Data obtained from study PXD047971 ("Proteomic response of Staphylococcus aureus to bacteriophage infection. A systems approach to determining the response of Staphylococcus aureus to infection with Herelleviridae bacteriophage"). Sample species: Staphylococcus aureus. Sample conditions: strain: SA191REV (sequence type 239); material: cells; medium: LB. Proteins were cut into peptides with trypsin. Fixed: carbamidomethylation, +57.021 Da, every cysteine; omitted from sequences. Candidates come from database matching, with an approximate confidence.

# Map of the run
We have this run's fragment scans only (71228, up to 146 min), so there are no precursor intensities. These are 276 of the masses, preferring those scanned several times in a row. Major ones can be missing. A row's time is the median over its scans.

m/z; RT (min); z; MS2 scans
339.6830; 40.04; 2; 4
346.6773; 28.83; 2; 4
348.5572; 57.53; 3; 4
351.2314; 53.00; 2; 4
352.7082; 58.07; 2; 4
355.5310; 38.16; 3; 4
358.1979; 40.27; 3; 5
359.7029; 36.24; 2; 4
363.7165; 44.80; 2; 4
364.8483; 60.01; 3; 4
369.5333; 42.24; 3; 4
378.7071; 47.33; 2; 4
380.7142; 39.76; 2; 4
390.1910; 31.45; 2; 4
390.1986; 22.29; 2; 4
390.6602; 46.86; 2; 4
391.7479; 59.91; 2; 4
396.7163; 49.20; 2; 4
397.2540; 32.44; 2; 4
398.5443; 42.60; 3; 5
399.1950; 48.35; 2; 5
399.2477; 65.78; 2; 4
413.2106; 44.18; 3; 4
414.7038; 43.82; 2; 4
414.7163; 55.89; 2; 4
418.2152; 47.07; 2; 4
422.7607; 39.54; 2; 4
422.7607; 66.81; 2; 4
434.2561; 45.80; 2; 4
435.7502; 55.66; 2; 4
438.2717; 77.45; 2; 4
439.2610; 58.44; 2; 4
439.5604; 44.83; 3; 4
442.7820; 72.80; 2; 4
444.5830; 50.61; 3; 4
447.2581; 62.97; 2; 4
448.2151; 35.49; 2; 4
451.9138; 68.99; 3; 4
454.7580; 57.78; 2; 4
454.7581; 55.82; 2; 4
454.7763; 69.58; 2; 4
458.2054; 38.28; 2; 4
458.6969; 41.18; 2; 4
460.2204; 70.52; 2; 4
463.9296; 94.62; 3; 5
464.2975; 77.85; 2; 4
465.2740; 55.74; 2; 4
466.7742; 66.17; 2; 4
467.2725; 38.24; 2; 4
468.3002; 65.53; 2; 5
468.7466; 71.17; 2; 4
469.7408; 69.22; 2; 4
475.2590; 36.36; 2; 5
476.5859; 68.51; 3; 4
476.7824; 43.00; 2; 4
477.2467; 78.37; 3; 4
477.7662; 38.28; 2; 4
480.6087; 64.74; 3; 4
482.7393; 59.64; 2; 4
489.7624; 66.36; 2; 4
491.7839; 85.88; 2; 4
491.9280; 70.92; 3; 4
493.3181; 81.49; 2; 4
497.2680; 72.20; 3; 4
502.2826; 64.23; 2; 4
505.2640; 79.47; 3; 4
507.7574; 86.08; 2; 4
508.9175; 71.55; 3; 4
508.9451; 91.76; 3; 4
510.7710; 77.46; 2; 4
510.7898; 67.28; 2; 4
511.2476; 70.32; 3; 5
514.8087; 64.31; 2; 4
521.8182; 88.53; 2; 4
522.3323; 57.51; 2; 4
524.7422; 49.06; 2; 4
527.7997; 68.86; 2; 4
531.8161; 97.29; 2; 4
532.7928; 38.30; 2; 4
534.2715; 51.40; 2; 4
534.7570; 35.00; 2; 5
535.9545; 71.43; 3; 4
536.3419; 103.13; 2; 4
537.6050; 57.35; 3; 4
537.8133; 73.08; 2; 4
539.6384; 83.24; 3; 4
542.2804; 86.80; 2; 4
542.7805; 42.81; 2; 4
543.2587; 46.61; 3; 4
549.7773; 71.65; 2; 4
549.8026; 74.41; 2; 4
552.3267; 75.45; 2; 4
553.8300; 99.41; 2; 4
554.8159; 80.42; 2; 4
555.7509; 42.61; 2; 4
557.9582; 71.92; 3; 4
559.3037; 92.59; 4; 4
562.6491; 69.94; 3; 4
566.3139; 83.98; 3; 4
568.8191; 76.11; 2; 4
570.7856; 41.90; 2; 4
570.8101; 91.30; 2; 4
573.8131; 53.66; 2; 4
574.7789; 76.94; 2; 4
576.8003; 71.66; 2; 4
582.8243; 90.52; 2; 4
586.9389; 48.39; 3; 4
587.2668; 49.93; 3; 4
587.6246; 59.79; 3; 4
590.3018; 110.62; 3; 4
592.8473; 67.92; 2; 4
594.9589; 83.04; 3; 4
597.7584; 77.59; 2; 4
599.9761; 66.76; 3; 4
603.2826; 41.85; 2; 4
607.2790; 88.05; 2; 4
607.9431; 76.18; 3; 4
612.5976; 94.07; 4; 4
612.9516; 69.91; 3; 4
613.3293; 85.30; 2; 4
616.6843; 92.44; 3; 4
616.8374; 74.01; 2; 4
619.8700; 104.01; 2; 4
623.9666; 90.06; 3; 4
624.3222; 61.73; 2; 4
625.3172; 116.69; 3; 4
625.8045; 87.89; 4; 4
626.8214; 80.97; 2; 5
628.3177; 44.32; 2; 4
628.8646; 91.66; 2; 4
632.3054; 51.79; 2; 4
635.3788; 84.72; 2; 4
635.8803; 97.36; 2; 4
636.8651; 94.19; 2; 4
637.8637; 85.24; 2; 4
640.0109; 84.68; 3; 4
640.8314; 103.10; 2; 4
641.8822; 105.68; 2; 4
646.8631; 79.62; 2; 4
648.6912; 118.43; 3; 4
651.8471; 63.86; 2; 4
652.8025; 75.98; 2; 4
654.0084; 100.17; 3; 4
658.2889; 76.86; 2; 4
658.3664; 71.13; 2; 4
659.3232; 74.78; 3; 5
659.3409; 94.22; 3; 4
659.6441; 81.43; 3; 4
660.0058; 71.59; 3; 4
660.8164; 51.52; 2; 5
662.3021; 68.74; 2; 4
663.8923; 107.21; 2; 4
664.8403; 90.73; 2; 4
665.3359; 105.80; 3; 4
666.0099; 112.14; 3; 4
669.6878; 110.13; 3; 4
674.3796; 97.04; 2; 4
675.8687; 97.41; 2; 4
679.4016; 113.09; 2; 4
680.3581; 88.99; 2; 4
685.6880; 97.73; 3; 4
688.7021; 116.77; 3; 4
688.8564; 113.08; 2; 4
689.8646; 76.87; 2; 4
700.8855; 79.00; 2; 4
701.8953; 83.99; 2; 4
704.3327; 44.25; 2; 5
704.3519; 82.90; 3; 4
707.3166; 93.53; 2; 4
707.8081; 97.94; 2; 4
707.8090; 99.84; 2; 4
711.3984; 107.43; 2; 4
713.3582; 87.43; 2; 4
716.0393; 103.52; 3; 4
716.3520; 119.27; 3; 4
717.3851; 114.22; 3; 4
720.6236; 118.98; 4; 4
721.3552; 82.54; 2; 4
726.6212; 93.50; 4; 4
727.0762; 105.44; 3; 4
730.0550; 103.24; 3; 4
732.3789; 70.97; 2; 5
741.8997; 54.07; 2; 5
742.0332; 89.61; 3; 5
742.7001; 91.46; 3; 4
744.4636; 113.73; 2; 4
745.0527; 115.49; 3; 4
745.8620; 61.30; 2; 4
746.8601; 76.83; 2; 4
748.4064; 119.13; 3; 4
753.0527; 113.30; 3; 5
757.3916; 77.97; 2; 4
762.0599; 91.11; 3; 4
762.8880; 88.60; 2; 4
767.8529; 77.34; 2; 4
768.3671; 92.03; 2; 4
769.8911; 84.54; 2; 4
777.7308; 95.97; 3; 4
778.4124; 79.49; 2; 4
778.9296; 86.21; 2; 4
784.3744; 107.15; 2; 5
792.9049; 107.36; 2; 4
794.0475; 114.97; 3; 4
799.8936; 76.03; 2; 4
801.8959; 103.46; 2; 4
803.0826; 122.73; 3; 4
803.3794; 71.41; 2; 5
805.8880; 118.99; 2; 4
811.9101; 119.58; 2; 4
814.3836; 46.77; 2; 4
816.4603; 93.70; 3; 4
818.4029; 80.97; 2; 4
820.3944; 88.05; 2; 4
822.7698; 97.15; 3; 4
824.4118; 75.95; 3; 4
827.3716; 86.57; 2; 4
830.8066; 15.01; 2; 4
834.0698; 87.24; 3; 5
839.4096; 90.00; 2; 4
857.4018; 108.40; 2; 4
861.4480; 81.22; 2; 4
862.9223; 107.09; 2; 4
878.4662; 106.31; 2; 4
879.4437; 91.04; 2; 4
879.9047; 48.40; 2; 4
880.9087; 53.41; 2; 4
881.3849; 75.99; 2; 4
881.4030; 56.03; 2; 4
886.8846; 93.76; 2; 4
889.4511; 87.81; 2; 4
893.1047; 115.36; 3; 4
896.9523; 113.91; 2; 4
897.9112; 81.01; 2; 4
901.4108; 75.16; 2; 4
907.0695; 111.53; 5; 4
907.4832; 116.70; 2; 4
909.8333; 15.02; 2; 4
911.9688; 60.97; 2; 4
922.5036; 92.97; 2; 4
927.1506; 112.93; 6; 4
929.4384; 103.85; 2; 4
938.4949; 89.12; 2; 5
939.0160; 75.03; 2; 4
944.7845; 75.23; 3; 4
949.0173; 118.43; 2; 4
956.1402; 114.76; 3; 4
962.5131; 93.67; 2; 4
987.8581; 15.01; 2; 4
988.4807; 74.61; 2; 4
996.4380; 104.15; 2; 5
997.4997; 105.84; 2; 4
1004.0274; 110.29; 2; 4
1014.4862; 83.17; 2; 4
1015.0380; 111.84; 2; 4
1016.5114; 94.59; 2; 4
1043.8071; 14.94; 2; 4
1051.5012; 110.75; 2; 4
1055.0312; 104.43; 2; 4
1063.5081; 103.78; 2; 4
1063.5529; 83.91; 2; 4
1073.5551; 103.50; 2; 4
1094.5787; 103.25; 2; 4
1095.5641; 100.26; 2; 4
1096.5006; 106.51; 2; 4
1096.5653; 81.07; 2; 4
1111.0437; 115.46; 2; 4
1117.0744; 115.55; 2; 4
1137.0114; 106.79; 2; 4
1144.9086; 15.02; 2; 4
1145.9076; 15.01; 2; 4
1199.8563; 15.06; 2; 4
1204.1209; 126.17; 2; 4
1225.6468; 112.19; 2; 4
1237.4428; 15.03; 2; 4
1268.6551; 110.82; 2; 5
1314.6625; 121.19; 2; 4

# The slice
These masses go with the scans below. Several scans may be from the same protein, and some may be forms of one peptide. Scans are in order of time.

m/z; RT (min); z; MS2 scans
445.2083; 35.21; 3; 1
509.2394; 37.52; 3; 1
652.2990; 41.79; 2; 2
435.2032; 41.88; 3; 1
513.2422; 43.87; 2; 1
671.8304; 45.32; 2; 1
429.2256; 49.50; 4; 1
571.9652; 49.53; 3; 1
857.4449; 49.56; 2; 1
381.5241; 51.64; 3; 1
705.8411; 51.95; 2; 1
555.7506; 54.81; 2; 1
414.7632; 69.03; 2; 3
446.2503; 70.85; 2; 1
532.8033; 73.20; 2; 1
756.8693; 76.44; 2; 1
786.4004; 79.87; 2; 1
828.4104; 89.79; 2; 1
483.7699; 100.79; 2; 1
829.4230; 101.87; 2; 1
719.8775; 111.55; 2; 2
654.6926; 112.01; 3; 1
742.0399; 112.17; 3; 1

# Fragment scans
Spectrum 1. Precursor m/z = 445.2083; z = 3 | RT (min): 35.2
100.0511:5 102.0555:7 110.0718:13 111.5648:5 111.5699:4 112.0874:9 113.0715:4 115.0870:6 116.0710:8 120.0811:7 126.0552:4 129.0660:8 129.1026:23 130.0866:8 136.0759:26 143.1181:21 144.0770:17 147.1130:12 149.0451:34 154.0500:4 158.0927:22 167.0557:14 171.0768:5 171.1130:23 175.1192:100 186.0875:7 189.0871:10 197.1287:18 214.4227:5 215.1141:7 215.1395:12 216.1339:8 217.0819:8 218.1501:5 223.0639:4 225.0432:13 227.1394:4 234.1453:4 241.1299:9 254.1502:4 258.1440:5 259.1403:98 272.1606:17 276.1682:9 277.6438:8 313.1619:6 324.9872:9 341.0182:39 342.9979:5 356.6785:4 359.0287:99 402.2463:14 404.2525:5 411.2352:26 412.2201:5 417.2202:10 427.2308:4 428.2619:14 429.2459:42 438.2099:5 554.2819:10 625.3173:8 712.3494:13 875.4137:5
Peaks accounted for: [(175.1192, "y1 +R"), (417.2202, "y3 +NQ"), (554.2819, "y4 +H"), (277.6438, "y4(2+)"), (625.3173, "y5 +A"), (313.1619, "y5(2+)"), (712.3494, "y6 +S"), (356.6785, "y6(2+)"), (875.4137, "y7 +Y"), (438.2099, "y7(2+)"), (158.0927, "y1-NH3"), (102.0555, "a1"), (215.1395, "a2"), (110.0718, "immonium H"), (112.0874, "immonium R-NH3"), (136.0759, "immonium Y")]
Ranking:
  EISEYSAHNQR	0.99
From: GTP cyclohydrolase FolE2 (folE2, Q99W43)

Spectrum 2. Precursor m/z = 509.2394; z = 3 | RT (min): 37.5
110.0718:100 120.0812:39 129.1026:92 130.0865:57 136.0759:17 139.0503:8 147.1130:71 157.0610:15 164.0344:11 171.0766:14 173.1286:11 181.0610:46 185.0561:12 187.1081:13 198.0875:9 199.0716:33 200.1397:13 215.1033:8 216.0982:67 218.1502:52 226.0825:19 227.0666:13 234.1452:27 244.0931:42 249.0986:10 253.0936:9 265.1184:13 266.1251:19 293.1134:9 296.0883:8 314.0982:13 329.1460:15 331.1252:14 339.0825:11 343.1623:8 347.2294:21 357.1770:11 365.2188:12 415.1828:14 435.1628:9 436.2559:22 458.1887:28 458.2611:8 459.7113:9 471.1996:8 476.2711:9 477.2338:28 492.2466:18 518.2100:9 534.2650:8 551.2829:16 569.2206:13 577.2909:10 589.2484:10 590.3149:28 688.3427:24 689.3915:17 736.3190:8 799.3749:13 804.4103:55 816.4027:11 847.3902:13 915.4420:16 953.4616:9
Peaks accounted for: [(147.1130, "y1 +K"), (218.1502, "y2 +A"), (365.2188, "y3 +F"), (436.2559, "y4 +A"), (551.2829, "y5 +D"), (688.3427, "y6 +H"), (816.4027, "y7 +Q"), (953.4616, "y8 +H"), (477.2338, "y8(2+)"), (577.2909, "y10(2+) +SI"), (244.0931, "b2 +NE"), (129.1026, "y1-H2O"), (130.0865, "y1-NH3"), (200.1397, "y2-H2O"), (799.3749, "y7-NH3"), (226.0825, "b2-H2O"), (227.0666, "b2-NH3"), (216.0982, "a2"), (253.0936, "int. HD"), (266.1251, "int. HQ"), (471.1996, "int. HDAF"), (518.2100, "int. HQHD"), (110.0718, "immonium H"), (120.0812, "immonium F")]
Ranking:
  NEESIHQHDAFAK	0.99
From: GTP cyclohydrolase FolE2 (folE2, Q99W43)

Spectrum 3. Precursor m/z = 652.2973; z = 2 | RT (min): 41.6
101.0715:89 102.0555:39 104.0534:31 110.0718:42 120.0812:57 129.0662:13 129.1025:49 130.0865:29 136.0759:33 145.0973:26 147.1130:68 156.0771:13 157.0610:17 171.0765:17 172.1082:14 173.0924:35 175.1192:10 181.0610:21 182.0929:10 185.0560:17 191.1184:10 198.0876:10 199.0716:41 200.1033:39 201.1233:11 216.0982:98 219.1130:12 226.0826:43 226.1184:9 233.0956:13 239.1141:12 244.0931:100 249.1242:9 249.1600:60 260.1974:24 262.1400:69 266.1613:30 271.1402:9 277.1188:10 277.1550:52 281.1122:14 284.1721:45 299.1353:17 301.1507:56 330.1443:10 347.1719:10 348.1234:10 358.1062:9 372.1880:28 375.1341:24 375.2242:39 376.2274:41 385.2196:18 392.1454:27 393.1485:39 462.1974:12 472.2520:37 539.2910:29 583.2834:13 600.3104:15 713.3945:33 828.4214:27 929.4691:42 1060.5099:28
Peaks accounted for: [(147.1130, "y1 +K"), (284.1721, "y2 +H"), (385.2196, "y3 +T"), (472.2520, "y4 +S"), (600.3104, "y5 +Q"), (713.3945, "y6 +L"), (828.4214, "y7 +D"), (929.4691, "y8 +T"), (1060.5099, "y9 +M"), (244.0931, "b2 +NE"), (375.1341, "b3 +M"), (129.1025, "y1-H2O"), (130.0865, "y1-NH3"), (266.1613, "y2-H2O"), (583.2834, "y5-NH3"), (226.0826, "b2-H2O"), (358.1062, "b3-NH3"), (216.0982, "a2"), (348.1234, "int. MTD"), (101.0715, "immonium Q"), (102.0555, "immonium E"), (104.0534, "immonium M"), (110.0718, "immonium H")]
Ranking:
  NEMTDLQSTHK	0.90
From: GTP cyclohydrolase FolE2 (folE2, Q99W43)

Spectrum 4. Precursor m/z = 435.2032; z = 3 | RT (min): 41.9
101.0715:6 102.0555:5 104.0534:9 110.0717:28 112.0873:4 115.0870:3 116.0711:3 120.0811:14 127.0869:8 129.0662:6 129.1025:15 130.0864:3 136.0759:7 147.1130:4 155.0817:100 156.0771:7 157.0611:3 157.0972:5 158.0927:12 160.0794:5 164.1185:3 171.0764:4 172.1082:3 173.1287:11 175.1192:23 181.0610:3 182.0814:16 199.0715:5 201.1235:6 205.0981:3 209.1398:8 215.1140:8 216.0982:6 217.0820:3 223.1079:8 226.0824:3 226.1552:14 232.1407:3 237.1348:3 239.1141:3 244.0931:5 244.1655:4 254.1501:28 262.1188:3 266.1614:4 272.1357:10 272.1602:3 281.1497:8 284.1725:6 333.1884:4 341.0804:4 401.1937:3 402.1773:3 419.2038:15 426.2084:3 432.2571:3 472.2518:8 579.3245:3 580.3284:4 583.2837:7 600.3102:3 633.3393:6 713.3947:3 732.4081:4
Same neutral mass as scan 3, at another charge and at about the same time. Recurring here: scan 3's b2, y1, y2, y4, y5 and y6.
Peaks accounted for: [(147.1130, "y1 +K"), (284.1725, "y2 +H"), (472.2518, "y4 +ST"), (600.3102, "y5 +Q"), (713.3947, "y6 +L"), (244.0931, "b2 +NE"), (129.1025, "y1-H2O"), (130.0864, "y1-NH3"), (266.1614, "y2-H2O"), (583.2837, "y5-NH3"), (226.0824, "b2-H2O"), (216.0982, "a2"), (101.0715, "immonium Q"), (102.0555, "immonium E"), (104.0534, "immonium M"), (110.0717, "immonium H")]
Ranking:
  NEMTDLQSTHK	0.99
From: GTP cyclohydrolase FolE2 (folE2, Q99W43)

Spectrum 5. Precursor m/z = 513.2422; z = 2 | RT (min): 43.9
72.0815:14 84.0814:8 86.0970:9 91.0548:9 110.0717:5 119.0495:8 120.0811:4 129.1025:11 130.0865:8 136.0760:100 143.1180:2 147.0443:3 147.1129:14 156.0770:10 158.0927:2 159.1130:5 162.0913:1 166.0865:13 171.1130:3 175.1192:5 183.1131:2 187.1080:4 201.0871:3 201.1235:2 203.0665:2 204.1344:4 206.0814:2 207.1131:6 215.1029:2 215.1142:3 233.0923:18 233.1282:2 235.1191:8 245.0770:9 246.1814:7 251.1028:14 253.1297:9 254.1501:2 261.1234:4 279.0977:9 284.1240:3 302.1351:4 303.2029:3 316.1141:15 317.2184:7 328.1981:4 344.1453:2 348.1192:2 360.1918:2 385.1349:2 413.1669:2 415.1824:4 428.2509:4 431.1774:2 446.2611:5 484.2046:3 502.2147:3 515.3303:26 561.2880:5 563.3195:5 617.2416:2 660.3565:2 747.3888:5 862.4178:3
Peaks accounted for: [(147.1129, "y1 +K"), (246.1814, "y2 +V"), (317.2184, "y3 +A"), (446.2611, "y4 +E"), (561.2880, "y5 +D"), (660.3565, "y6 +V"), (747.3888, "y7 +S"), (862.4178, "y8 +D"), (279.0977, "b2 +YD"), (129.1025, "y1-H2O"), (130.0865, "y1-NH3"), (428.2509, "y4-H2O"), (348.1192, "b3-H2O"), (251.1028, "a2"), (143.1180, "int. AV-CO"), (159.1130, "int. SV-CO"), (171.1130, "int. AV"), (187.1080, "int. SV"), (201.0871, "int. EA"), (203.0665, "int. DS"), (215.1029, "int. VD"), (245.0770, "int. DE"), (284.1240, "int. DSV-H2O"), (302.1351, "int. DSV"), (316.1141, "int. DEA"), (344.1453, "int. VDE"), (415.1824, "int. VDEA"), (431.1774, "int. SVDE"), (72.0815, "immonium V"), (84.0814, "immonium K-NH3"), (136.0760, "immonium Y")]
Ranking:
  YDSVDEAVK	0.99
From: Holliday junction branch migration complex subunit RuvA (ruvA, P66748)

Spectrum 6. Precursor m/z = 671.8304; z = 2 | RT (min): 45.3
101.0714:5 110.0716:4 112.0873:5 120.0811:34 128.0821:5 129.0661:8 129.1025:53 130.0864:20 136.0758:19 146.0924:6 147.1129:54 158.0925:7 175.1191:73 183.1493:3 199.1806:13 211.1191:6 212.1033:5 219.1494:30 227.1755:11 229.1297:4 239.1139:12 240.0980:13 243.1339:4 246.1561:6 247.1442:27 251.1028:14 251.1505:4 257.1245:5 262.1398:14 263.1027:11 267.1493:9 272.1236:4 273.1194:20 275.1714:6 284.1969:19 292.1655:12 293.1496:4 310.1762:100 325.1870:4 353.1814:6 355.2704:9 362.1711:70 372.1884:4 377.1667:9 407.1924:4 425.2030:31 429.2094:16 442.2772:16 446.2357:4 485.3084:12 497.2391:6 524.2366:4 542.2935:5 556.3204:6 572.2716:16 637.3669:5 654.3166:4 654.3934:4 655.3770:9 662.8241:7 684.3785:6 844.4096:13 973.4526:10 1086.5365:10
Peaks accounted for: [(175.1191, "y1 +R"), (246.1561, "y2 +A"), (442.2772, "y4 +PV"), (556.3204, "y5 +N"), (684.3785, "y6 +Q"), (844.4096, "y7 +C"), (973.4526, "y8 +E"), (1086.5365, "y9 +L"), (257.1245, "b2 +QQ"), (158.0925, "y1-NH3"), (239.1139, "b2-H2O"), (240.0980, "b2-NH3"), (353.1814, "b3-NH3"), (101.0714, "a1"), (229.1297, "a2"), (662.8241, "p-H2O(2+)"), (112.0873, "immonium R-NH3")]
Ranking:
  QQLECQNPVAR	0.99
From: Pyrroline-5-carboxylate reductase (proC, Q99TZ0)

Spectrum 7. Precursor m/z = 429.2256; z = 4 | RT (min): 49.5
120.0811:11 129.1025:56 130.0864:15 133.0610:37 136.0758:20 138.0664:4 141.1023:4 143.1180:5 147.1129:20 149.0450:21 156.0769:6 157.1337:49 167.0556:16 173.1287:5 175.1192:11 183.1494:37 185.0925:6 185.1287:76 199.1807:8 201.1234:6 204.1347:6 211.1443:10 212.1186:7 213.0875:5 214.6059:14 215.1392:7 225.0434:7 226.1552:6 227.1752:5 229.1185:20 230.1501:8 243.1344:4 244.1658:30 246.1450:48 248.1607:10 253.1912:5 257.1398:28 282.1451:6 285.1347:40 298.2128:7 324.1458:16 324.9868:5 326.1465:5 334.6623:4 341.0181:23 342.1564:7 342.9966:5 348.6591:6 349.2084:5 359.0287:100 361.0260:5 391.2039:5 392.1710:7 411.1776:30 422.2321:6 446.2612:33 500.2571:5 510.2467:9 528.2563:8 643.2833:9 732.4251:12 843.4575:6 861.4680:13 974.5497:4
Peaks accounted for: [(147.1129, "y1 +K"), (248.1607, "y2 +T"), (349.2084, "y3 +T"), (446.2612, "y4 +P"), (732.4251, "y7 +GTK"), (861.4680, "y8 +E"), (974.5497, "y9 +I"), (285.1347, "b2 +HF"), (342.1564, "b3 +G"), (528.2563, "b5 +SV"), (643.2833, "b6 +D"), (129.1025, "y1-H2O"), (130.0864, "y1-NH3"), (230.1501, "y2-H2O"), (843.4575, "y8-H2O"), (422.2321, "y8-H2O(2+)"), (324.1458, "b3-H2O"), (411.1776, "b4-H2O"), (510.2467, "b5-H2O"), (257.1398, "a2"), (120.0811, "immonium F")]
Ranking:
  HFGSVDPIEGTKPTTK	0.99
From: GTP cyclohydrolase FolE2 (folE2, Q99W43)

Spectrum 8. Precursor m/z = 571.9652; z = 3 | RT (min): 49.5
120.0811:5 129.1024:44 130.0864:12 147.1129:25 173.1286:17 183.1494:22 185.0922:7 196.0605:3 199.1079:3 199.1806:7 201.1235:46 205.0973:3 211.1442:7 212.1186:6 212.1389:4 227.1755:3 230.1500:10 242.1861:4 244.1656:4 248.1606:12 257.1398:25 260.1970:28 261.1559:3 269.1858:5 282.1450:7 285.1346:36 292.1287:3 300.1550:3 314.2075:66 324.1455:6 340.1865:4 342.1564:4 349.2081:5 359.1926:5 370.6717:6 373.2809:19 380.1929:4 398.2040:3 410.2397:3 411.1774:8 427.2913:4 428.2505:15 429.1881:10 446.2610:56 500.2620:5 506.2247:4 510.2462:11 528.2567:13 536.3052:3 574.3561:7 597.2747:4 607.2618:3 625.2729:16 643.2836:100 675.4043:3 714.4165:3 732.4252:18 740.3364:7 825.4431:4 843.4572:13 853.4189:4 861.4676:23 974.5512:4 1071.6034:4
Same neutral mass as scan 7, in a different charge state and at about the same time. Recurring here: that scan's b6, y1, y2, y3, y4, y7, y8 and y9.
Peaks accounted for: [(147.1129, "y1 +K"), (248.1606, "y2 +T"), (349.2081, "y3 +T"), (446.2610, "y4 +P"), (574.3561, "y5 +K"), (675.4043, "y6 +T"), (732.4252, "y7 +G"), (861.4676, "y8 +E"), (974.5512, "y9 +I"), (1071.6034, "y10 +P"), (536.3052, "y10(2+)"), (285.1346, "b2 +HF"), (342.1564, "b3 +G"), (429.1881, "b4 +S"), (528.2567, "b5 +V"), (643.2836, "b6 +D"), (740.3364, "b7 +P"), (370.6717, "b7(2+)"), (853.4189, "b8 +I"), (129.1024, "y1-H2O"), (130.0864, "y1-NH3"), (230.1500, "y2-H2O"), (428.2505, "y4-H2O"), (714.4165, "y7-H2O"), (843.4572, "y8-H2O"), (324.1455, "b3-H2O"), (411.1774, "b4-H2O"), (510.2462, "b5-H2O"), (625.2729, "b6-H2O"), (257.1398, "a2"), (500.2620, "a5"), (183.1494, "int. PI-CO"), (199.1079, "int. PT"), (205.0973, "int. FG"), (211.1442, "int. PI"), (282.1450, "int. IEG-H2O"), (292.1287, "int. FGS"), (300.1550, "int. IEG"), (340.1865, "int. PIE"), (120.0811, "immonium F")]
Ranking:
  HFGSVDPIEGTKPTTK	0.99
From: GTP cyclohydrolase FolE2 (folE2, Q99W43)

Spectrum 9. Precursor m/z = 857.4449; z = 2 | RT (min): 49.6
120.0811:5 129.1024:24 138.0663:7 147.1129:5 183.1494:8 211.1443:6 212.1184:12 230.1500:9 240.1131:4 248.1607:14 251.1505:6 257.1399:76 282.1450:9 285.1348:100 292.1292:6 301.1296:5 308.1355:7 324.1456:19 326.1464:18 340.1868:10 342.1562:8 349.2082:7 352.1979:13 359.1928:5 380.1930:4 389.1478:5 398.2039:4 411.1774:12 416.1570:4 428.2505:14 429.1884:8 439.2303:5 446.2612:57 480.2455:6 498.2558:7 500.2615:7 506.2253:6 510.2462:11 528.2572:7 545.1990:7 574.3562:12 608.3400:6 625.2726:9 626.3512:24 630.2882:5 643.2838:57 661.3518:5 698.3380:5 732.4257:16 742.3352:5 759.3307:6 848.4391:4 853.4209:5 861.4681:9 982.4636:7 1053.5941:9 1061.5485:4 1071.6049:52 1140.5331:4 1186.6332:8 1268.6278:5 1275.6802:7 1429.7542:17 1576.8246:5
Same neutral mass as scan 8, in a different charge state and at about the same time. Recurring here: scan 8's y1, y2, y3, y4, y5, y7, y8 and y10.
Peaks accounted for: [(147.1129, "y1 +K"), (248.1607, "y2 +T"), (349.2082, "y3 +T"), (446.2612, "y4 +P"), (574.3562, "y5 +K"), (732.4257, "y7 +GT"), (861.4681, "y8 +E"), (1071.6049, "y10 +PI"), (1186.6332, "y11 +D"), (1429.7542, "y14 +GSV"), (1576.8246, "y15 +F"), (285.1348, "b2 +HF"), (342.1562, "b3 +G"), (429.1884, "b4 +S"), (528.2572, "b5 +V"), (643.2838, "b6 +D"), (853.4209, "b8 +PI"), (982.4636, "b9 +E"), (1140.5331, "b11 +GT"), (1268.6278, "b12 +K"), (129.1024, "y1-H2O"), (230.1500, "y2-H2O"), (428.2505, "y4-H2O"), (1053.5941, "y10-H2O"), (324.1456, "b3-H2O"), (411.1774, "b4-H2O"), (510.2462, "b5-H2O"), (625.2726, "b6-H2O"), (257.1399, "a2"), (500.2615, "a5"), (848.4391, "p-H2O(2+)"), (183.1494, "int. PI-CO"), (211.1443, "int. PI"), (292.1292, "int. FGS"), (340.1868, "int. PIE"), (498.2558, "int. PIEGT"), (626.3512, "int. PIEGTK"), (120.0811, "immonium F")]
Ranking:
  HFGSVDPIEGTKPTTK	0.99
From: GTP cyclohydrolase FolE2 (folE2, Q99W43)
Another precursor seems to contribute: TSHITIVVSDGKEEAK, 2+, precursor 857.45. Ions: b3 326.1464, b4 439.2303, y6 661.3518, y10 1061.5485, y12 1275.6802

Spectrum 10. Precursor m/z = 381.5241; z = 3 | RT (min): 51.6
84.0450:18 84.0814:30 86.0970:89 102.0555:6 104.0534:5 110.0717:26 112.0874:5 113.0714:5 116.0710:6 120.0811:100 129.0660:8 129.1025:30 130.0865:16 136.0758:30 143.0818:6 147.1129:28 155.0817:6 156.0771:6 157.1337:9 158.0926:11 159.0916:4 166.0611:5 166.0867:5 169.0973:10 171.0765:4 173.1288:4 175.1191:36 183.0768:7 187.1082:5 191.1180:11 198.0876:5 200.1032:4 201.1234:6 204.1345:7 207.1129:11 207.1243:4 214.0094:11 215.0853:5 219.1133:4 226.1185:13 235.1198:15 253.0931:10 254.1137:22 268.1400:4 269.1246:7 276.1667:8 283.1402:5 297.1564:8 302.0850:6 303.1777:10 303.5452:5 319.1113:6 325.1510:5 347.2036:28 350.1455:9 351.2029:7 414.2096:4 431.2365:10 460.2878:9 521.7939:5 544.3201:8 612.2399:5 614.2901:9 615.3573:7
Peaks accounted for: [(175.1191, "y1 +R"), (276.1667, "y2 +T"), (347.2036, "y3 +A"), (460.2878, "y4 +L"), (235.1198, "b2 +PH"), (350.1455, "b3 +D"), (612.2399, "b5 +FD"), (158.0926, "y1-NH3"), (207.1243, "a2"), (253.0931, "int. HD"), (86.0970, "immonium L/I"), (110.0717, "immonium H"), (112.0874, "immonium R-NH3"), (120.0811, "immonium F")]
Ranking:
  PHDFDALATR	0.99
From: Pyrroline-5-carboxylate reductase (proC, Q99TZ0)

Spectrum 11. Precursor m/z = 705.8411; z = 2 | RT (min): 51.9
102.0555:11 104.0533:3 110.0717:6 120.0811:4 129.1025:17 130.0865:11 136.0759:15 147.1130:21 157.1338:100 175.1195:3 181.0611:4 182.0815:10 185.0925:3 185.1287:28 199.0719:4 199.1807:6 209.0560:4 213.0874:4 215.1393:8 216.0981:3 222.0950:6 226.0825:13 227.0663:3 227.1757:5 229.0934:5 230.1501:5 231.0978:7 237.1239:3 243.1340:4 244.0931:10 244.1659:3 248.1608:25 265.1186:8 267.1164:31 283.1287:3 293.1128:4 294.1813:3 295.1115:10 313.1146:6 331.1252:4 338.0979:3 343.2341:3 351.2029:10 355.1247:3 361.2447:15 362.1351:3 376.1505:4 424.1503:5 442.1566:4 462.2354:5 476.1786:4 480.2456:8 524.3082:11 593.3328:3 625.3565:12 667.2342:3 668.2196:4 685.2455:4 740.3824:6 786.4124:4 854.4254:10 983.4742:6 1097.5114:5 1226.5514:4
Peaks accounted for: [(147.1130, "y1 +K"), (248.1608, "y2 +T"), (361.2447, "y3 +L"), (524.3082, "y4 +Y"), (625.3565, "y5 +T"), (740.3824, "y6 +D"), (854.4254, "y7 +N"), (983.4742, "y8 +E"), (1097.5114, "y9 +N"), (1226.5514, "y10 +E"), (185.1287, "b2 +AI"), (129.1025, "y1-H2O"), (130.0865, "y1-NH3"), (230.1501, "y2-H2O"), (343.2341, "y3-H2O"), (157.1338, "a2"), (215.1393, "int. LT"), (216.0981, "int. EN-CO"), (226.0825, "int. EN-H2O"), (237.1239, "int. TY-CO"), (243.1340, "int. IE"), (244.0931, "int. EN"), (265.1186, "int. TY"), (313.1146, "int. NDT-H2O"), (331.1252, "int. NDT"), (102.0555, "immonium E"), (136.0759, "immonium Y")]
Ranking:
  AIENENDTYLTK	0.99
From: Holliday junction branch migration complex subunit RuvA (ruvA, P66748)

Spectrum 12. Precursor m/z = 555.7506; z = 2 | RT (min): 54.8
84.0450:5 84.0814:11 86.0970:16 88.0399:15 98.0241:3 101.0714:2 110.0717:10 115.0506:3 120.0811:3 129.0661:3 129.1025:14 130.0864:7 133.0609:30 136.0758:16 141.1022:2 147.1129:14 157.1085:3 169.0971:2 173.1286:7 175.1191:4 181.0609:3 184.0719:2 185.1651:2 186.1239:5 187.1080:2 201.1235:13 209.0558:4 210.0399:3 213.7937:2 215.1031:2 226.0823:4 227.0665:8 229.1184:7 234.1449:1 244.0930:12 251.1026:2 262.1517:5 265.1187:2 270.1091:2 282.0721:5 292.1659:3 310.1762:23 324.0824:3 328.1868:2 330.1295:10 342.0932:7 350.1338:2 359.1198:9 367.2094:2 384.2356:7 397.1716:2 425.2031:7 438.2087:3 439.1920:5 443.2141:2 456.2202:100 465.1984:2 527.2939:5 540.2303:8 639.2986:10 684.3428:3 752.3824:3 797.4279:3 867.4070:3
Peaks accounted for: [(147.1129, "y1 +K"), (310.1762, "y2 +Y"), (425.2031, "y3 +D"), (540.2303, "y4 +D"), (639.2986, "y5 +V"), (752.3824, "y6 +I"), (867.4070, "y7 +D"), (244.0930, "b2 +DQ"), (359.1198, "b3 +D"), (129.1025, "y1-H2O"), (130.0864, "y1-NH3"), (292.1659, "y2-H2O"), (226.0823, "b2-H2O"), (227.0665, "b2-NH3"), (342.0932, "b3-NH3"), (88.0399, "a1"), (328.1868, "int. DIV"), (330.1295, "int. VDD"), (443.2141, "int. DIVD"), (84.0450, "immonium Q-NH3"), (84.0814, "immonium K-NH3"), (86.0970, "immonium L/I"), (101.0714, "immonium Q"), (136.0758, "immonium Y")]
Ranking:
  DQDIVDDYK	0.99
From: GTP cyclohydrolase FolE2 (folE2, Q99W43) (or a close relative)

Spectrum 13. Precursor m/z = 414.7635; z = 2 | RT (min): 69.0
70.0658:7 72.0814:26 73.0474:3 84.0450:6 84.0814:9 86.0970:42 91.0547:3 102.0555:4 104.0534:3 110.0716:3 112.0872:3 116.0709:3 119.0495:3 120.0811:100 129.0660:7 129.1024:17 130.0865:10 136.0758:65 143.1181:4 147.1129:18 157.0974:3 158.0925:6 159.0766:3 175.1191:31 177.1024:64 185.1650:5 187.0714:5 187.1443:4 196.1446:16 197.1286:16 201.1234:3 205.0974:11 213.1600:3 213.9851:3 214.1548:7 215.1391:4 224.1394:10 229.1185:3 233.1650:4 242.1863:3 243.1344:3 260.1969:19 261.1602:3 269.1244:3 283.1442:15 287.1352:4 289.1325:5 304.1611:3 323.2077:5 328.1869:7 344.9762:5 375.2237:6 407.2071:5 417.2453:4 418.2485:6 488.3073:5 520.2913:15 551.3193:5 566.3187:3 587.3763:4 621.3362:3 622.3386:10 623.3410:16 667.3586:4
Peaks accounted for: [(147.1129, "y1 +K"), (260.1969, "y2 +L"), (375.2237, "y3 +D"), (488.3073, "y4 +L"), (587.3763, "y5 +V"), (129.1024, "y1-H2O"), (130.0865, "y1-NH3"), (242.1863, "y2-H2O"), (224.1394, "b2-H2O"), (323.2077, "b3-H2O"), (551.3193, "b5-H2O"), (214.1548, "a2"), (328.1869, "int. VLD"), (72.0814, "immonium V"), (84.0450, "immonium Q-NH3"), (84.0814, "immonium K-NH3"), (86.0970, "immonium L/I")]
Ranking:
  QIVLDLK	0.99
From: Holliday junction branch migration complex subunit RuvA (ruvA, P66748)

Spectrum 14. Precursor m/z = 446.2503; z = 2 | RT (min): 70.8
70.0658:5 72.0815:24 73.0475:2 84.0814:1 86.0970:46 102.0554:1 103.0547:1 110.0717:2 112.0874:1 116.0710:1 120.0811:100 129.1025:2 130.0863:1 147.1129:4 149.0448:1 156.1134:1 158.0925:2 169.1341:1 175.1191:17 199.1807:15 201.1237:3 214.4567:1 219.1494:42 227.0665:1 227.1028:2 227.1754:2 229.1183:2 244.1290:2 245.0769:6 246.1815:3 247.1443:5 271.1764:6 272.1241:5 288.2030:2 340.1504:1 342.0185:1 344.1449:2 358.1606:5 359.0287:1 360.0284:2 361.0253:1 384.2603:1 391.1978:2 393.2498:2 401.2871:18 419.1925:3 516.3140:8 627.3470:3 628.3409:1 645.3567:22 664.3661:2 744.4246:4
Peaks accounted for: [(175.1191, "y1 +R"), (288.2030, "y2 +I"), (401.2871, "y3 +L"), (516.3140, "y4 +D"), (645.3567, "y5 +E"), (744.4246, "y6 +V"), (247.1443, "b2 +FV"), (158.0925, "y1-NH3"), (271.1764, "y2-NH3"), (384.2603, "y3-NH3"), (627.3470, "y5-H2O"), (219.1494, "a2"), (199.1807, "int. LI-CO"), (201.1237, "int. VE-CO"), (227.0665, "int. ED-H2O"), (227.1754, "int. LI"), (229.1183, "int. VE"), (245.0769, "int. ED"), (340.1504, "int. EDL-H2O"), (344.1449, "int. VED"), (358.1606, "int. EDL"), (72.0815, "immonium V"), (86.0970, "immonium L/I"), (102.0554, "immonium E"), (112.0874, "immonium R-NH3"), (120.0811, "immonium F")]
Ranking:
  FVEDLIR	0.95
From: GTP cyclohydrolase FolE2 (folE2, Q99W43)

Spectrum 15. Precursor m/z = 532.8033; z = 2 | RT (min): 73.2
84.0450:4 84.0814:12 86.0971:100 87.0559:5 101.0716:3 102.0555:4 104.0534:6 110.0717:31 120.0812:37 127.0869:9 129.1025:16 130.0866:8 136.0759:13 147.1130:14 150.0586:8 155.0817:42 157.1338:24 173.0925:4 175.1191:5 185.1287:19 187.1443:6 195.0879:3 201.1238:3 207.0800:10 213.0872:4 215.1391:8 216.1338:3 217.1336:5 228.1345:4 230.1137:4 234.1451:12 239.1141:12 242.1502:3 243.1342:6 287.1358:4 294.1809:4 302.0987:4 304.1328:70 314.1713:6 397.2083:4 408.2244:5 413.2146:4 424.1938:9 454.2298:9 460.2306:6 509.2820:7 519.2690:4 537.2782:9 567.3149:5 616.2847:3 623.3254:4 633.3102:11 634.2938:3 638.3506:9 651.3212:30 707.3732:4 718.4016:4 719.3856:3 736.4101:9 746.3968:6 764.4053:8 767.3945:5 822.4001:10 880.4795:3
Peaks accounted for: [(147.1130, "y1 +K"), (234.1451, "y2 +S"), (397.2083, "y3 +Y"), (454.2298, "y4 +G"), (567.3149, "y5 +L"), (638.3506, "y6 +A"), (767.3945, "y7 +E"), (880.4795, "y8 +L"), (185.1287, "b2 +LA"), (129.1025, "y1-H2O"), (130.0866, "y1-NH3"), (216.1338, "y2-H2O"), (157.1338, "a2"), (242.1502, "int. ALG"), (314.1713, "int. ALE"), (84.0450, "immonium E-H2O"), (84.0814, "immonium K-NH3"), (86.0971, "immonium L/I"), (102.0555, "immonium E"), (136.0759, "immonium Y")]
Ranking:
  LALEALGYSK	0.99
From: Holliday junction branch migration complex subunit RuvA (ruvA, P66748)

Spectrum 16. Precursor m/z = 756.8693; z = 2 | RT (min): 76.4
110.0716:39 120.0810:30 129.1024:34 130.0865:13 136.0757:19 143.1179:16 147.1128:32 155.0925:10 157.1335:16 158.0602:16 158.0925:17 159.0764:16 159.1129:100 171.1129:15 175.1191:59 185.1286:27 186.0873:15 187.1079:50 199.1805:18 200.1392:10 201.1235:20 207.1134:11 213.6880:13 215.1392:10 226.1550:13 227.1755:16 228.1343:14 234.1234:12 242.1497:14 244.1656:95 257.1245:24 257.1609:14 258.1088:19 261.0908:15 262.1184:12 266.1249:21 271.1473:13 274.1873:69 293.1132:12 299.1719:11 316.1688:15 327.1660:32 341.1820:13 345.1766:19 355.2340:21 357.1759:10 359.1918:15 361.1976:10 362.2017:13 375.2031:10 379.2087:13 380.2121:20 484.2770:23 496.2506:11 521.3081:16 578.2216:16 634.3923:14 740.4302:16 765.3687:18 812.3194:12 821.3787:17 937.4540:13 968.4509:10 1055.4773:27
Peaks accounted for: [(147.1128, "y1 +K"), (244.1656, "y2 +P"), (359.1918, "y3 +D"), (821.3787, "y7"), (968.4509, "y8 +F"), (1055.4773, "y9 +S"), (187.1079, "b2 +SV"), (345.1766, "b4 +TG"), (129.1024, "y1-H2O"), (130.0865, "y1-NH3"), (226.1550, "y2-H2O"), (341.1820, "y3-H2O"), (327.1660, "b4-H2O"), (159.1129, "a2"), (120.0810, "immonium F")]
Ranking:
  SVTGISFSNNFDPK	0.99
From: Pyrroline-5-carboxylate reductase (proC, Q99TZ0)

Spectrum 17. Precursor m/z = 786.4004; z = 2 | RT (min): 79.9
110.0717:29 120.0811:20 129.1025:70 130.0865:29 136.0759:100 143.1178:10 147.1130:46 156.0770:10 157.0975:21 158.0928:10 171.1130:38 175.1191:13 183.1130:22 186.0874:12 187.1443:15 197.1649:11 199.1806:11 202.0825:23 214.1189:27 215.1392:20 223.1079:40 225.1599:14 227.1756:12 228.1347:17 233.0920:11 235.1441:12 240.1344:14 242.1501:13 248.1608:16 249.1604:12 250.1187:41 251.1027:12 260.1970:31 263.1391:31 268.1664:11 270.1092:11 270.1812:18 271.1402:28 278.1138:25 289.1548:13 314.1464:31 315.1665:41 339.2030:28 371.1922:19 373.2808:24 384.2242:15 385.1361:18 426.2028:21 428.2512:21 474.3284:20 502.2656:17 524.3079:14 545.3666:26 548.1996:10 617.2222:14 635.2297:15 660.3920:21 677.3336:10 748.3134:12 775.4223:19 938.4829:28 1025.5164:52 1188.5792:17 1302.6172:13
Peaks accounted for: [(147.1130, "y1 +K"), (260.1970, "y2 +L"), (373.2808, "y3 +L"), (474.3284, "y4 +T"), (545.3666, "y5 +A"), (660.3920, "y6 +D"), (775.4223, "y7 +D"), (938.4829, "y8 +Y"), (1025.5164, "y9 +S"), (1188.5792, "y10 +Y"), (1302.6172, "y11 +N"), (171.1130, "b2 +LG"), (270.1812, "b3 +V"), (384.2242, "b4 +N"), (129.1025, "y1-H2O"), (130.0865, "y1-NH3"), (143.1178, "a2"), (271.1402, "int. GVN"), (136.0759, "immonium Y")]
Ranking:
  LGVNYSYDDATLLK	0.99
From: Pyrroline-5-carboxylate reductase (proC, Q99TZ0)

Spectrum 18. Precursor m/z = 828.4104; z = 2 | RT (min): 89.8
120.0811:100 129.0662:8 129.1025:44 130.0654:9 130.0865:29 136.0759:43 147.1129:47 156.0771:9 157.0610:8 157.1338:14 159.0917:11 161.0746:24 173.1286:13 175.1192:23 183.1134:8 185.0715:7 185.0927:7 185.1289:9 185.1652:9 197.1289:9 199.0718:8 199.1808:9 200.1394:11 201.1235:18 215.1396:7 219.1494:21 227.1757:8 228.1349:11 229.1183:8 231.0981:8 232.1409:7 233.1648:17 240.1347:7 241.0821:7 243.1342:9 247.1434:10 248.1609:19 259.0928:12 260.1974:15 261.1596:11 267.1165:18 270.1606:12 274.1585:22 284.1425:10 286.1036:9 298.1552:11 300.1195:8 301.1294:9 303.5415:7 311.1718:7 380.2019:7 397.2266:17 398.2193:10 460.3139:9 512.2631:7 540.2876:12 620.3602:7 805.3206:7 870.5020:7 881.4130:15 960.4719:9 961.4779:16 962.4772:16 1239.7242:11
Peaks accounted for: [(147.1129, "y1 +K"), (260.1974, "y2 +I"), (460.3139, "y4 +SL"), (805.3206, "b7"), (129.1025, "y1-H2O"), (130.0865, "y1-NH3"), (157.0610, "b2-H2O"), (286.1036, "b3-H2O"), (120.0811, "immonium F")]
Ranking:
  SSEEEKDMFLSLIK	0.75
From: Holliday junction branch migration complex subunit RuvA (ruvA, P66748), if the peptide is right

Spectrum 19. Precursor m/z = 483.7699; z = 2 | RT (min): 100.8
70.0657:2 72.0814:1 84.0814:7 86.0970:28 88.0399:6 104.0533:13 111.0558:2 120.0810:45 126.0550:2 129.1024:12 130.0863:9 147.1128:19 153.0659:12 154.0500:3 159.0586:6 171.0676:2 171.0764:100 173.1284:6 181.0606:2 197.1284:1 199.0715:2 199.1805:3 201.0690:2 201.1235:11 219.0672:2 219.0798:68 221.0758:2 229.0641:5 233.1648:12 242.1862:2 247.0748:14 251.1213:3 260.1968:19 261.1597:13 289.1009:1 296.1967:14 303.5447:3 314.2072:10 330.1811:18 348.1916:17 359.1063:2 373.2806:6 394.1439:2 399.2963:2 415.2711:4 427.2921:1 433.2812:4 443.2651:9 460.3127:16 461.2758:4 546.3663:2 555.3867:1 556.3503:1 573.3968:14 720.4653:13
Peaks accounted for: [(147.1128, "y1 +K"), (260.1968, "y2 +I"), (373.2806, "y3 +L"), (460.3127, "y4 +S"), (573.3968, "y5 +L"), (720.4653, "y6 +F"), (247.0748, "b2 +DM"), (394.1439, "b3 +F"), (129.1024, "y1-H2O"), (130.0863, "y1-NH3"), (242.1862, "y2-H2O"), (555.3867, "y5-H2O"), (229.0641, "b2-H2O"), (88.0399, "a1"), (219.0798, "a2"), (173.1284, "int. LS-CO"), (201.1235, "int. LS"), (233.1648, "int. FL-CO"), (261.1597, "int. FL"), (296.1967, "int. LSL-H2O"), (314.2072, "int. LSL"), (330.1811, "int. FLS-H2O"), (348.1916, "int. FLS"), (427.2921, "int. LSLI"), (461.2758, "int. FLSL"), (84.0814, "immonium K-NH3"), (86.0970, "immonium L/I"), (104.0533, "immonium M"), (120.0810, "immonium F")]
Ranking:
  DMFLSLIK	0.99
From: Holliday junction branch migration complex subunit RuvA (ruvA, P66748)

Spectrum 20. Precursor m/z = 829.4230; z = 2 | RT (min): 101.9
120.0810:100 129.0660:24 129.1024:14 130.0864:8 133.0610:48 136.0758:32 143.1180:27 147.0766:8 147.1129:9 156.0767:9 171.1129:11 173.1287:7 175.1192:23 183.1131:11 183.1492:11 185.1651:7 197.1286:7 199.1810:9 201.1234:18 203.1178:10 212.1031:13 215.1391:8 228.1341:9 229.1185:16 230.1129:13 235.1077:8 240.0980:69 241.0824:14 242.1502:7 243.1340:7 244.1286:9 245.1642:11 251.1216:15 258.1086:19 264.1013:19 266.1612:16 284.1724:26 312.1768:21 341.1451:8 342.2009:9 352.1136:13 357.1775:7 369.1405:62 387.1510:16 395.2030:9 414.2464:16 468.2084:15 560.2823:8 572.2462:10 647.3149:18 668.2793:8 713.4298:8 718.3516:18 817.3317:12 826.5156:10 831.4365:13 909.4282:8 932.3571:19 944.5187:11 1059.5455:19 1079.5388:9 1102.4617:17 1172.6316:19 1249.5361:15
Peaks accounted for: [(147.1129, "y1 +K"), (284.1724, "y2 +H"), (560.2823, "y4 +FE"), (647.3149, "y5 +S"), (718.3516, "y6 +A"), (831.4365, "y7 +L"), (944.5187, "y8 +L"), (1059.5455, "y9 +D"), (1172.6316, "y10 +I"), (258.1086, "b2 +EQ"), (387.1510, "b3 +E"), (129.1024, "y1-H2O"), (130.0864, "y1-NH3"), (266.1612, "y2-H2O"), (395.2030, "y3-H2O"), (240.0980, "b2-H2O"), (241.0824, "b2-NH3"), (369.1405, "b3-H2O"), (468.2084, "b4-H2O"), (230.1129, "a2"), (201.1234, "int. EV-CO"), (229.1185, "int. EV"), (235.1077, "int. SF"), (342.2009, "int. EVI"), (357.1775, "int. QEV"), (120.0810, "immonium F")]
Ranking:
  EQEVIDLLASFEHK	0.99
From: DUF1806 domain-containing protein (yojF, A0A0B4N979)

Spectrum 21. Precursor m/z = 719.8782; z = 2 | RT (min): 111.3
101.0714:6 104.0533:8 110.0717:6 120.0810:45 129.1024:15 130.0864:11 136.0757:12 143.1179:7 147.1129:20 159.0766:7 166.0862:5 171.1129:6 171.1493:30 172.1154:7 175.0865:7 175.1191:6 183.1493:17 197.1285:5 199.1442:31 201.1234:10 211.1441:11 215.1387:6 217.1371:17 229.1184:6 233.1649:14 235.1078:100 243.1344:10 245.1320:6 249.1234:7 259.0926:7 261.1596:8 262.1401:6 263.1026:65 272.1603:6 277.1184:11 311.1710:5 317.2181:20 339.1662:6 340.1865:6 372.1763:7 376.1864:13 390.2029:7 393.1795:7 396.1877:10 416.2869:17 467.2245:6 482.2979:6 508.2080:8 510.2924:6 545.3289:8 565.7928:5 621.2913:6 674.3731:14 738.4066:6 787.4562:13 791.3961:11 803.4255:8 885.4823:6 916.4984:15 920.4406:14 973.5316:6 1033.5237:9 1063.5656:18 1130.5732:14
Peaks accounted for: [(147.1129, "y1 +K"), (317.2181, "y3 +GI"), (416.2869, "y4 +V"), (545.3289, "y5 +E"), (674.3731, "y6 +E"), (787.4562, "y7 +I"), (916.4984, "y8 +E"), (1063.5656, "y9 +F"), (263.1026, "b2 +DF"), (376.1864, "b3 +L"), (129.1024, "y1-H2O"), (130.0864, "y1-NH3"), (235.1078, "a2"), (143.1179, "int. GI-CO"), (171.1129, "int. GI"), (201.1234, "int. EV-CO"), (215.1387, "int. EI-CO"), (229.1184, "int. EV"), (233.1649, "int. FL-CO"), (243.1344, "int. EI"), (249.1234, "int. FE-CO"), (259.0926, "int. EE"), (261.1596, "int. FL"), (277.1184, "int. FE"), (372.1763, "int. EIE"), (390.2029, "int. LFE"), (120.0810, "immonium F")]
Ranking:
  DFLFEIEEVGIK	0.99
From: GTP cyclohydrolase FolE2 (folE2, Q99W43)

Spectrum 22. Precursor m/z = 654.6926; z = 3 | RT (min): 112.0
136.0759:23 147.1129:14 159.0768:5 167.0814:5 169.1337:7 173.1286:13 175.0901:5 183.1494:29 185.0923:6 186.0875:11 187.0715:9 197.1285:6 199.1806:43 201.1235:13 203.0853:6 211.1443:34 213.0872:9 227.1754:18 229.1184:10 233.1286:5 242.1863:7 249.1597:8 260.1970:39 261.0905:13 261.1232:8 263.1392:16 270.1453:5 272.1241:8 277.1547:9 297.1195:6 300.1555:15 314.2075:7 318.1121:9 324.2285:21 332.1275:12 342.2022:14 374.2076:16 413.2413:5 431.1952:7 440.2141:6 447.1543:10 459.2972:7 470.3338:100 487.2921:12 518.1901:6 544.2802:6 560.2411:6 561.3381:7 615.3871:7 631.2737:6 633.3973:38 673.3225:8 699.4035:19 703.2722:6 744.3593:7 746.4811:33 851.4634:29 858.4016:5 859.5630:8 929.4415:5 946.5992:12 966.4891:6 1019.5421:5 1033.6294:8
Peaks accounted for: [(147.1129, "y1 +K"), (260.1970, "y2 +L"), (470.3338, "y4 +PI"), (633.3973, "y5 +Y"), (746.4811, "y6 +L"), (859.5630, "y7 +I"), (946.5992, "y8 +S"), (1033.6294, "y9 +S"), (227.1754, "b2 +IL"), (342.2022, "b3 +D"), (413.2413, "b4 +A"), (544.2802, "b5 +M"), (673.3225, "b6 +E"), (744.3593, "b7 +A"), (858.4016, "b8 +N"), (929.4415, "b9 +A"), (242.1863, "y2-H2O"), (199.1806, "a2"), (314.2075, "a3"), (159.0768, "int. AS"), (173.1286, "int. SI-CO"), (175.0901, "int. AM-CO"), (183.1494, "int. PI-CO"), (186.0875, "int. AN"), (187.0715, "int. DA"), (201.1235, "int. SI"), (203.0853, "int. AM"), (211.1443, "int. PI"), (229.1184, "int. LD"), (233.1286, "int. YP-CO"), (249.1597, "int. LY-CO"), (261.0905, "int. ME"), (261.1232, "int. YP"), (277.1547, "int. LY"), (300.1555, "int. LDA"), (318.1121, "int. DAM"), (324.2285, "int. PIL"), (332.1275, "int. AME"), (374.2076, "int. LYP"), (431.1952, "int. LDAM"), (447.1543, "int. DAME"), (487.2921, "int. ILYP"), (136.0759, "immonium Y")]
Ranking:
  ILDAMEANASSILYPILK	0.99
From: GTP cyclohydrolase FolE2 (folE2, Q99W43)

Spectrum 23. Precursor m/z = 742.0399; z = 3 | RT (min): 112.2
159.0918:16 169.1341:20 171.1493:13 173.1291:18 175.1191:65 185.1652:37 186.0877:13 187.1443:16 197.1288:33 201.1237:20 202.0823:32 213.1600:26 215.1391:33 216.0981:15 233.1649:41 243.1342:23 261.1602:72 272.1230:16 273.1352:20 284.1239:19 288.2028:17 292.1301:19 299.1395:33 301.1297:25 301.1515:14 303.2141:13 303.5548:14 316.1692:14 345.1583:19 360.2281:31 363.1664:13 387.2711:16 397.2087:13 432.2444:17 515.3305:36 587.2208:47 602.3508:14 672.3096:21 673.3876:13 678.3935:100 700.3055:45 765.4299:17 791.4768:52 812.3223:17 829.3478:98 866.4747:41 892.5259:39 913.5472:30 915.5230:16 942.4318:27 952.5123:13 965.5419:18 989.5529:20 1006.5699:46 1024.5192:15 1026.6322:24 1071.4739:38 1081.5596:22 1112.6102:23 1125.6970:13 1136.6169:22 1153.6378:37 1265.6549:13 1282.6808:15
Peaks accounted for: [(175.1191, "y1 +R"), (288.2028, "y2 +L"), (387.2711, "y3 +V"), (515.3305, "y4 +Q"), (678.3935, "y5 +Y"), (791.4768, "y6 +L"), (892.5259, "y7 +T"), (1006.5699, "y8 +N"), (1153.6378, "y9 +F"), (1282.6808, "y10 +E"), (301.1297, "b2 +HY"), (587.2208, "b5 +DNG"), (700.3055, "b6 +I"), (829.3478, "b7 +E"), (942.4318, "b8 +L"), (1071.4739, "b9 +E"), (1136.6169, "y9-NH3"), (1265.6549, "y10-NH3"), (812.3223, "b7-NH3"), (273.1352, "a2"), (672.3096, "a6"), (185.1652, "int. VL-CO"), (187.1443, "int. TL-CO"), (197.1288, "int. TL-H2O"), (213.1600, "int. VL"), (215.1391, "int. TL"), (216.0981, "int. NT"), (243.1342, "int. IE"), (292.1301, "int. YQ"), (345.1583, "int. FNT-H2O"), (363.1664, "int. FNT")]
Ranking:
  HYDNGIELEFNTLYQVLR	0.99
From: GTP cyclohydrolase FolE2 (folE2, Q99W43)

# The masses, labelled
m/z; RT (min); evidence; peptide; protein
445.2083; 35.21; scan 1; EISEYSAHNQR; folE2
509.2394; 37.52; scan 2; NEESIHQHDAFAK; folE2
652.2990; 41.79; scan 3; NEMTDLQSTHK; folE2
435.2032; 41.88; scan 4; NEMTDLQSTHK; folE2
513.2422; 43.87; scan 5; YDSVDEAVK; ruvA
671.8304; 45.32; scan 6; QQLECQNPVAR; proC
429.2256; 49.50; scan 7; HFGSVDPIEGTKPTTK; folE2
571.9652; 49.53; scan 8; HFGSVDPIEGTKPTTK; folE2
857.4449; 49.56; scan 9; HFGSVDPIEGTKPTTK; folE2
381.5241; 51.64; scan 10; PHDFDALATR; proC
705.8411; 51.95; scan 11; AIENENDTYLTK; ruvA
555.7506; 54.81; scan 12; DQDIVDDYK; folE2 (or a close relative)
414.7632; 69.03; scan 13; QIVLDLK; ruvA
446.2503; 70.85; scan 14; FVEDLIR; folE2
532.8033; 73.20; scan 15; LALEALGYSK; ruvA
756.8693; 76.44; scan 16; SVTGISFSNNFDPK; proC
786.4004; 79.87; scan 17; LGVNYSYDDATLLK; proC
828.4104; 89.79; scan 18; SSEEEKDMFLSLIK (uncertain); ruvA, if the peptide is right
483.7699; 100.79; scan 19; DMFLSLIK; ruvA
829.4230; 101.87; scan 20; EQEVIDLLASFEHK; yojF
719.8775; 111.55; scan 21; DFLFEIEEVGIK; folE2
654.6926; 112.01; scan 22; ILDAMEANASSILYPILK; folE2
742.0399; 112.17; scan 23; HYDNGIELEFNTLYQVLR; folE2

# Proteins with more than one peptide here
- Scans 1, 2, 3, 4, 7, 8, 9, 12, 14, 21, 22 and 23: 9 peptides of GTP cyclohydrolase FolE2 (folE2, Q99W43). These scans cover residues 15-53, 95-112, 181-191, 203-211, 214-231, 248-254 and 275-287 of its 292 residues. 1 of the peptides could also come from a close relative.
- Scans 5, 11, 13, 15 and 19: 5 peptides of Holliday junction branch migration complex subunit RuvA (ruvA, P66748). These scans cover residues 69-76, 100-111, 122-128, 160-169 and 184-192 of its 200 residues. Scan 18 may belong here too.
- Scans 6, 10, 16 and 17: 4 peptides of Pyrroline-5-carboxylate reductase (proC, Q99TZ0). These scans cover residues 48-61, 72-81, 106-116 and 128-141 of its 271 residues.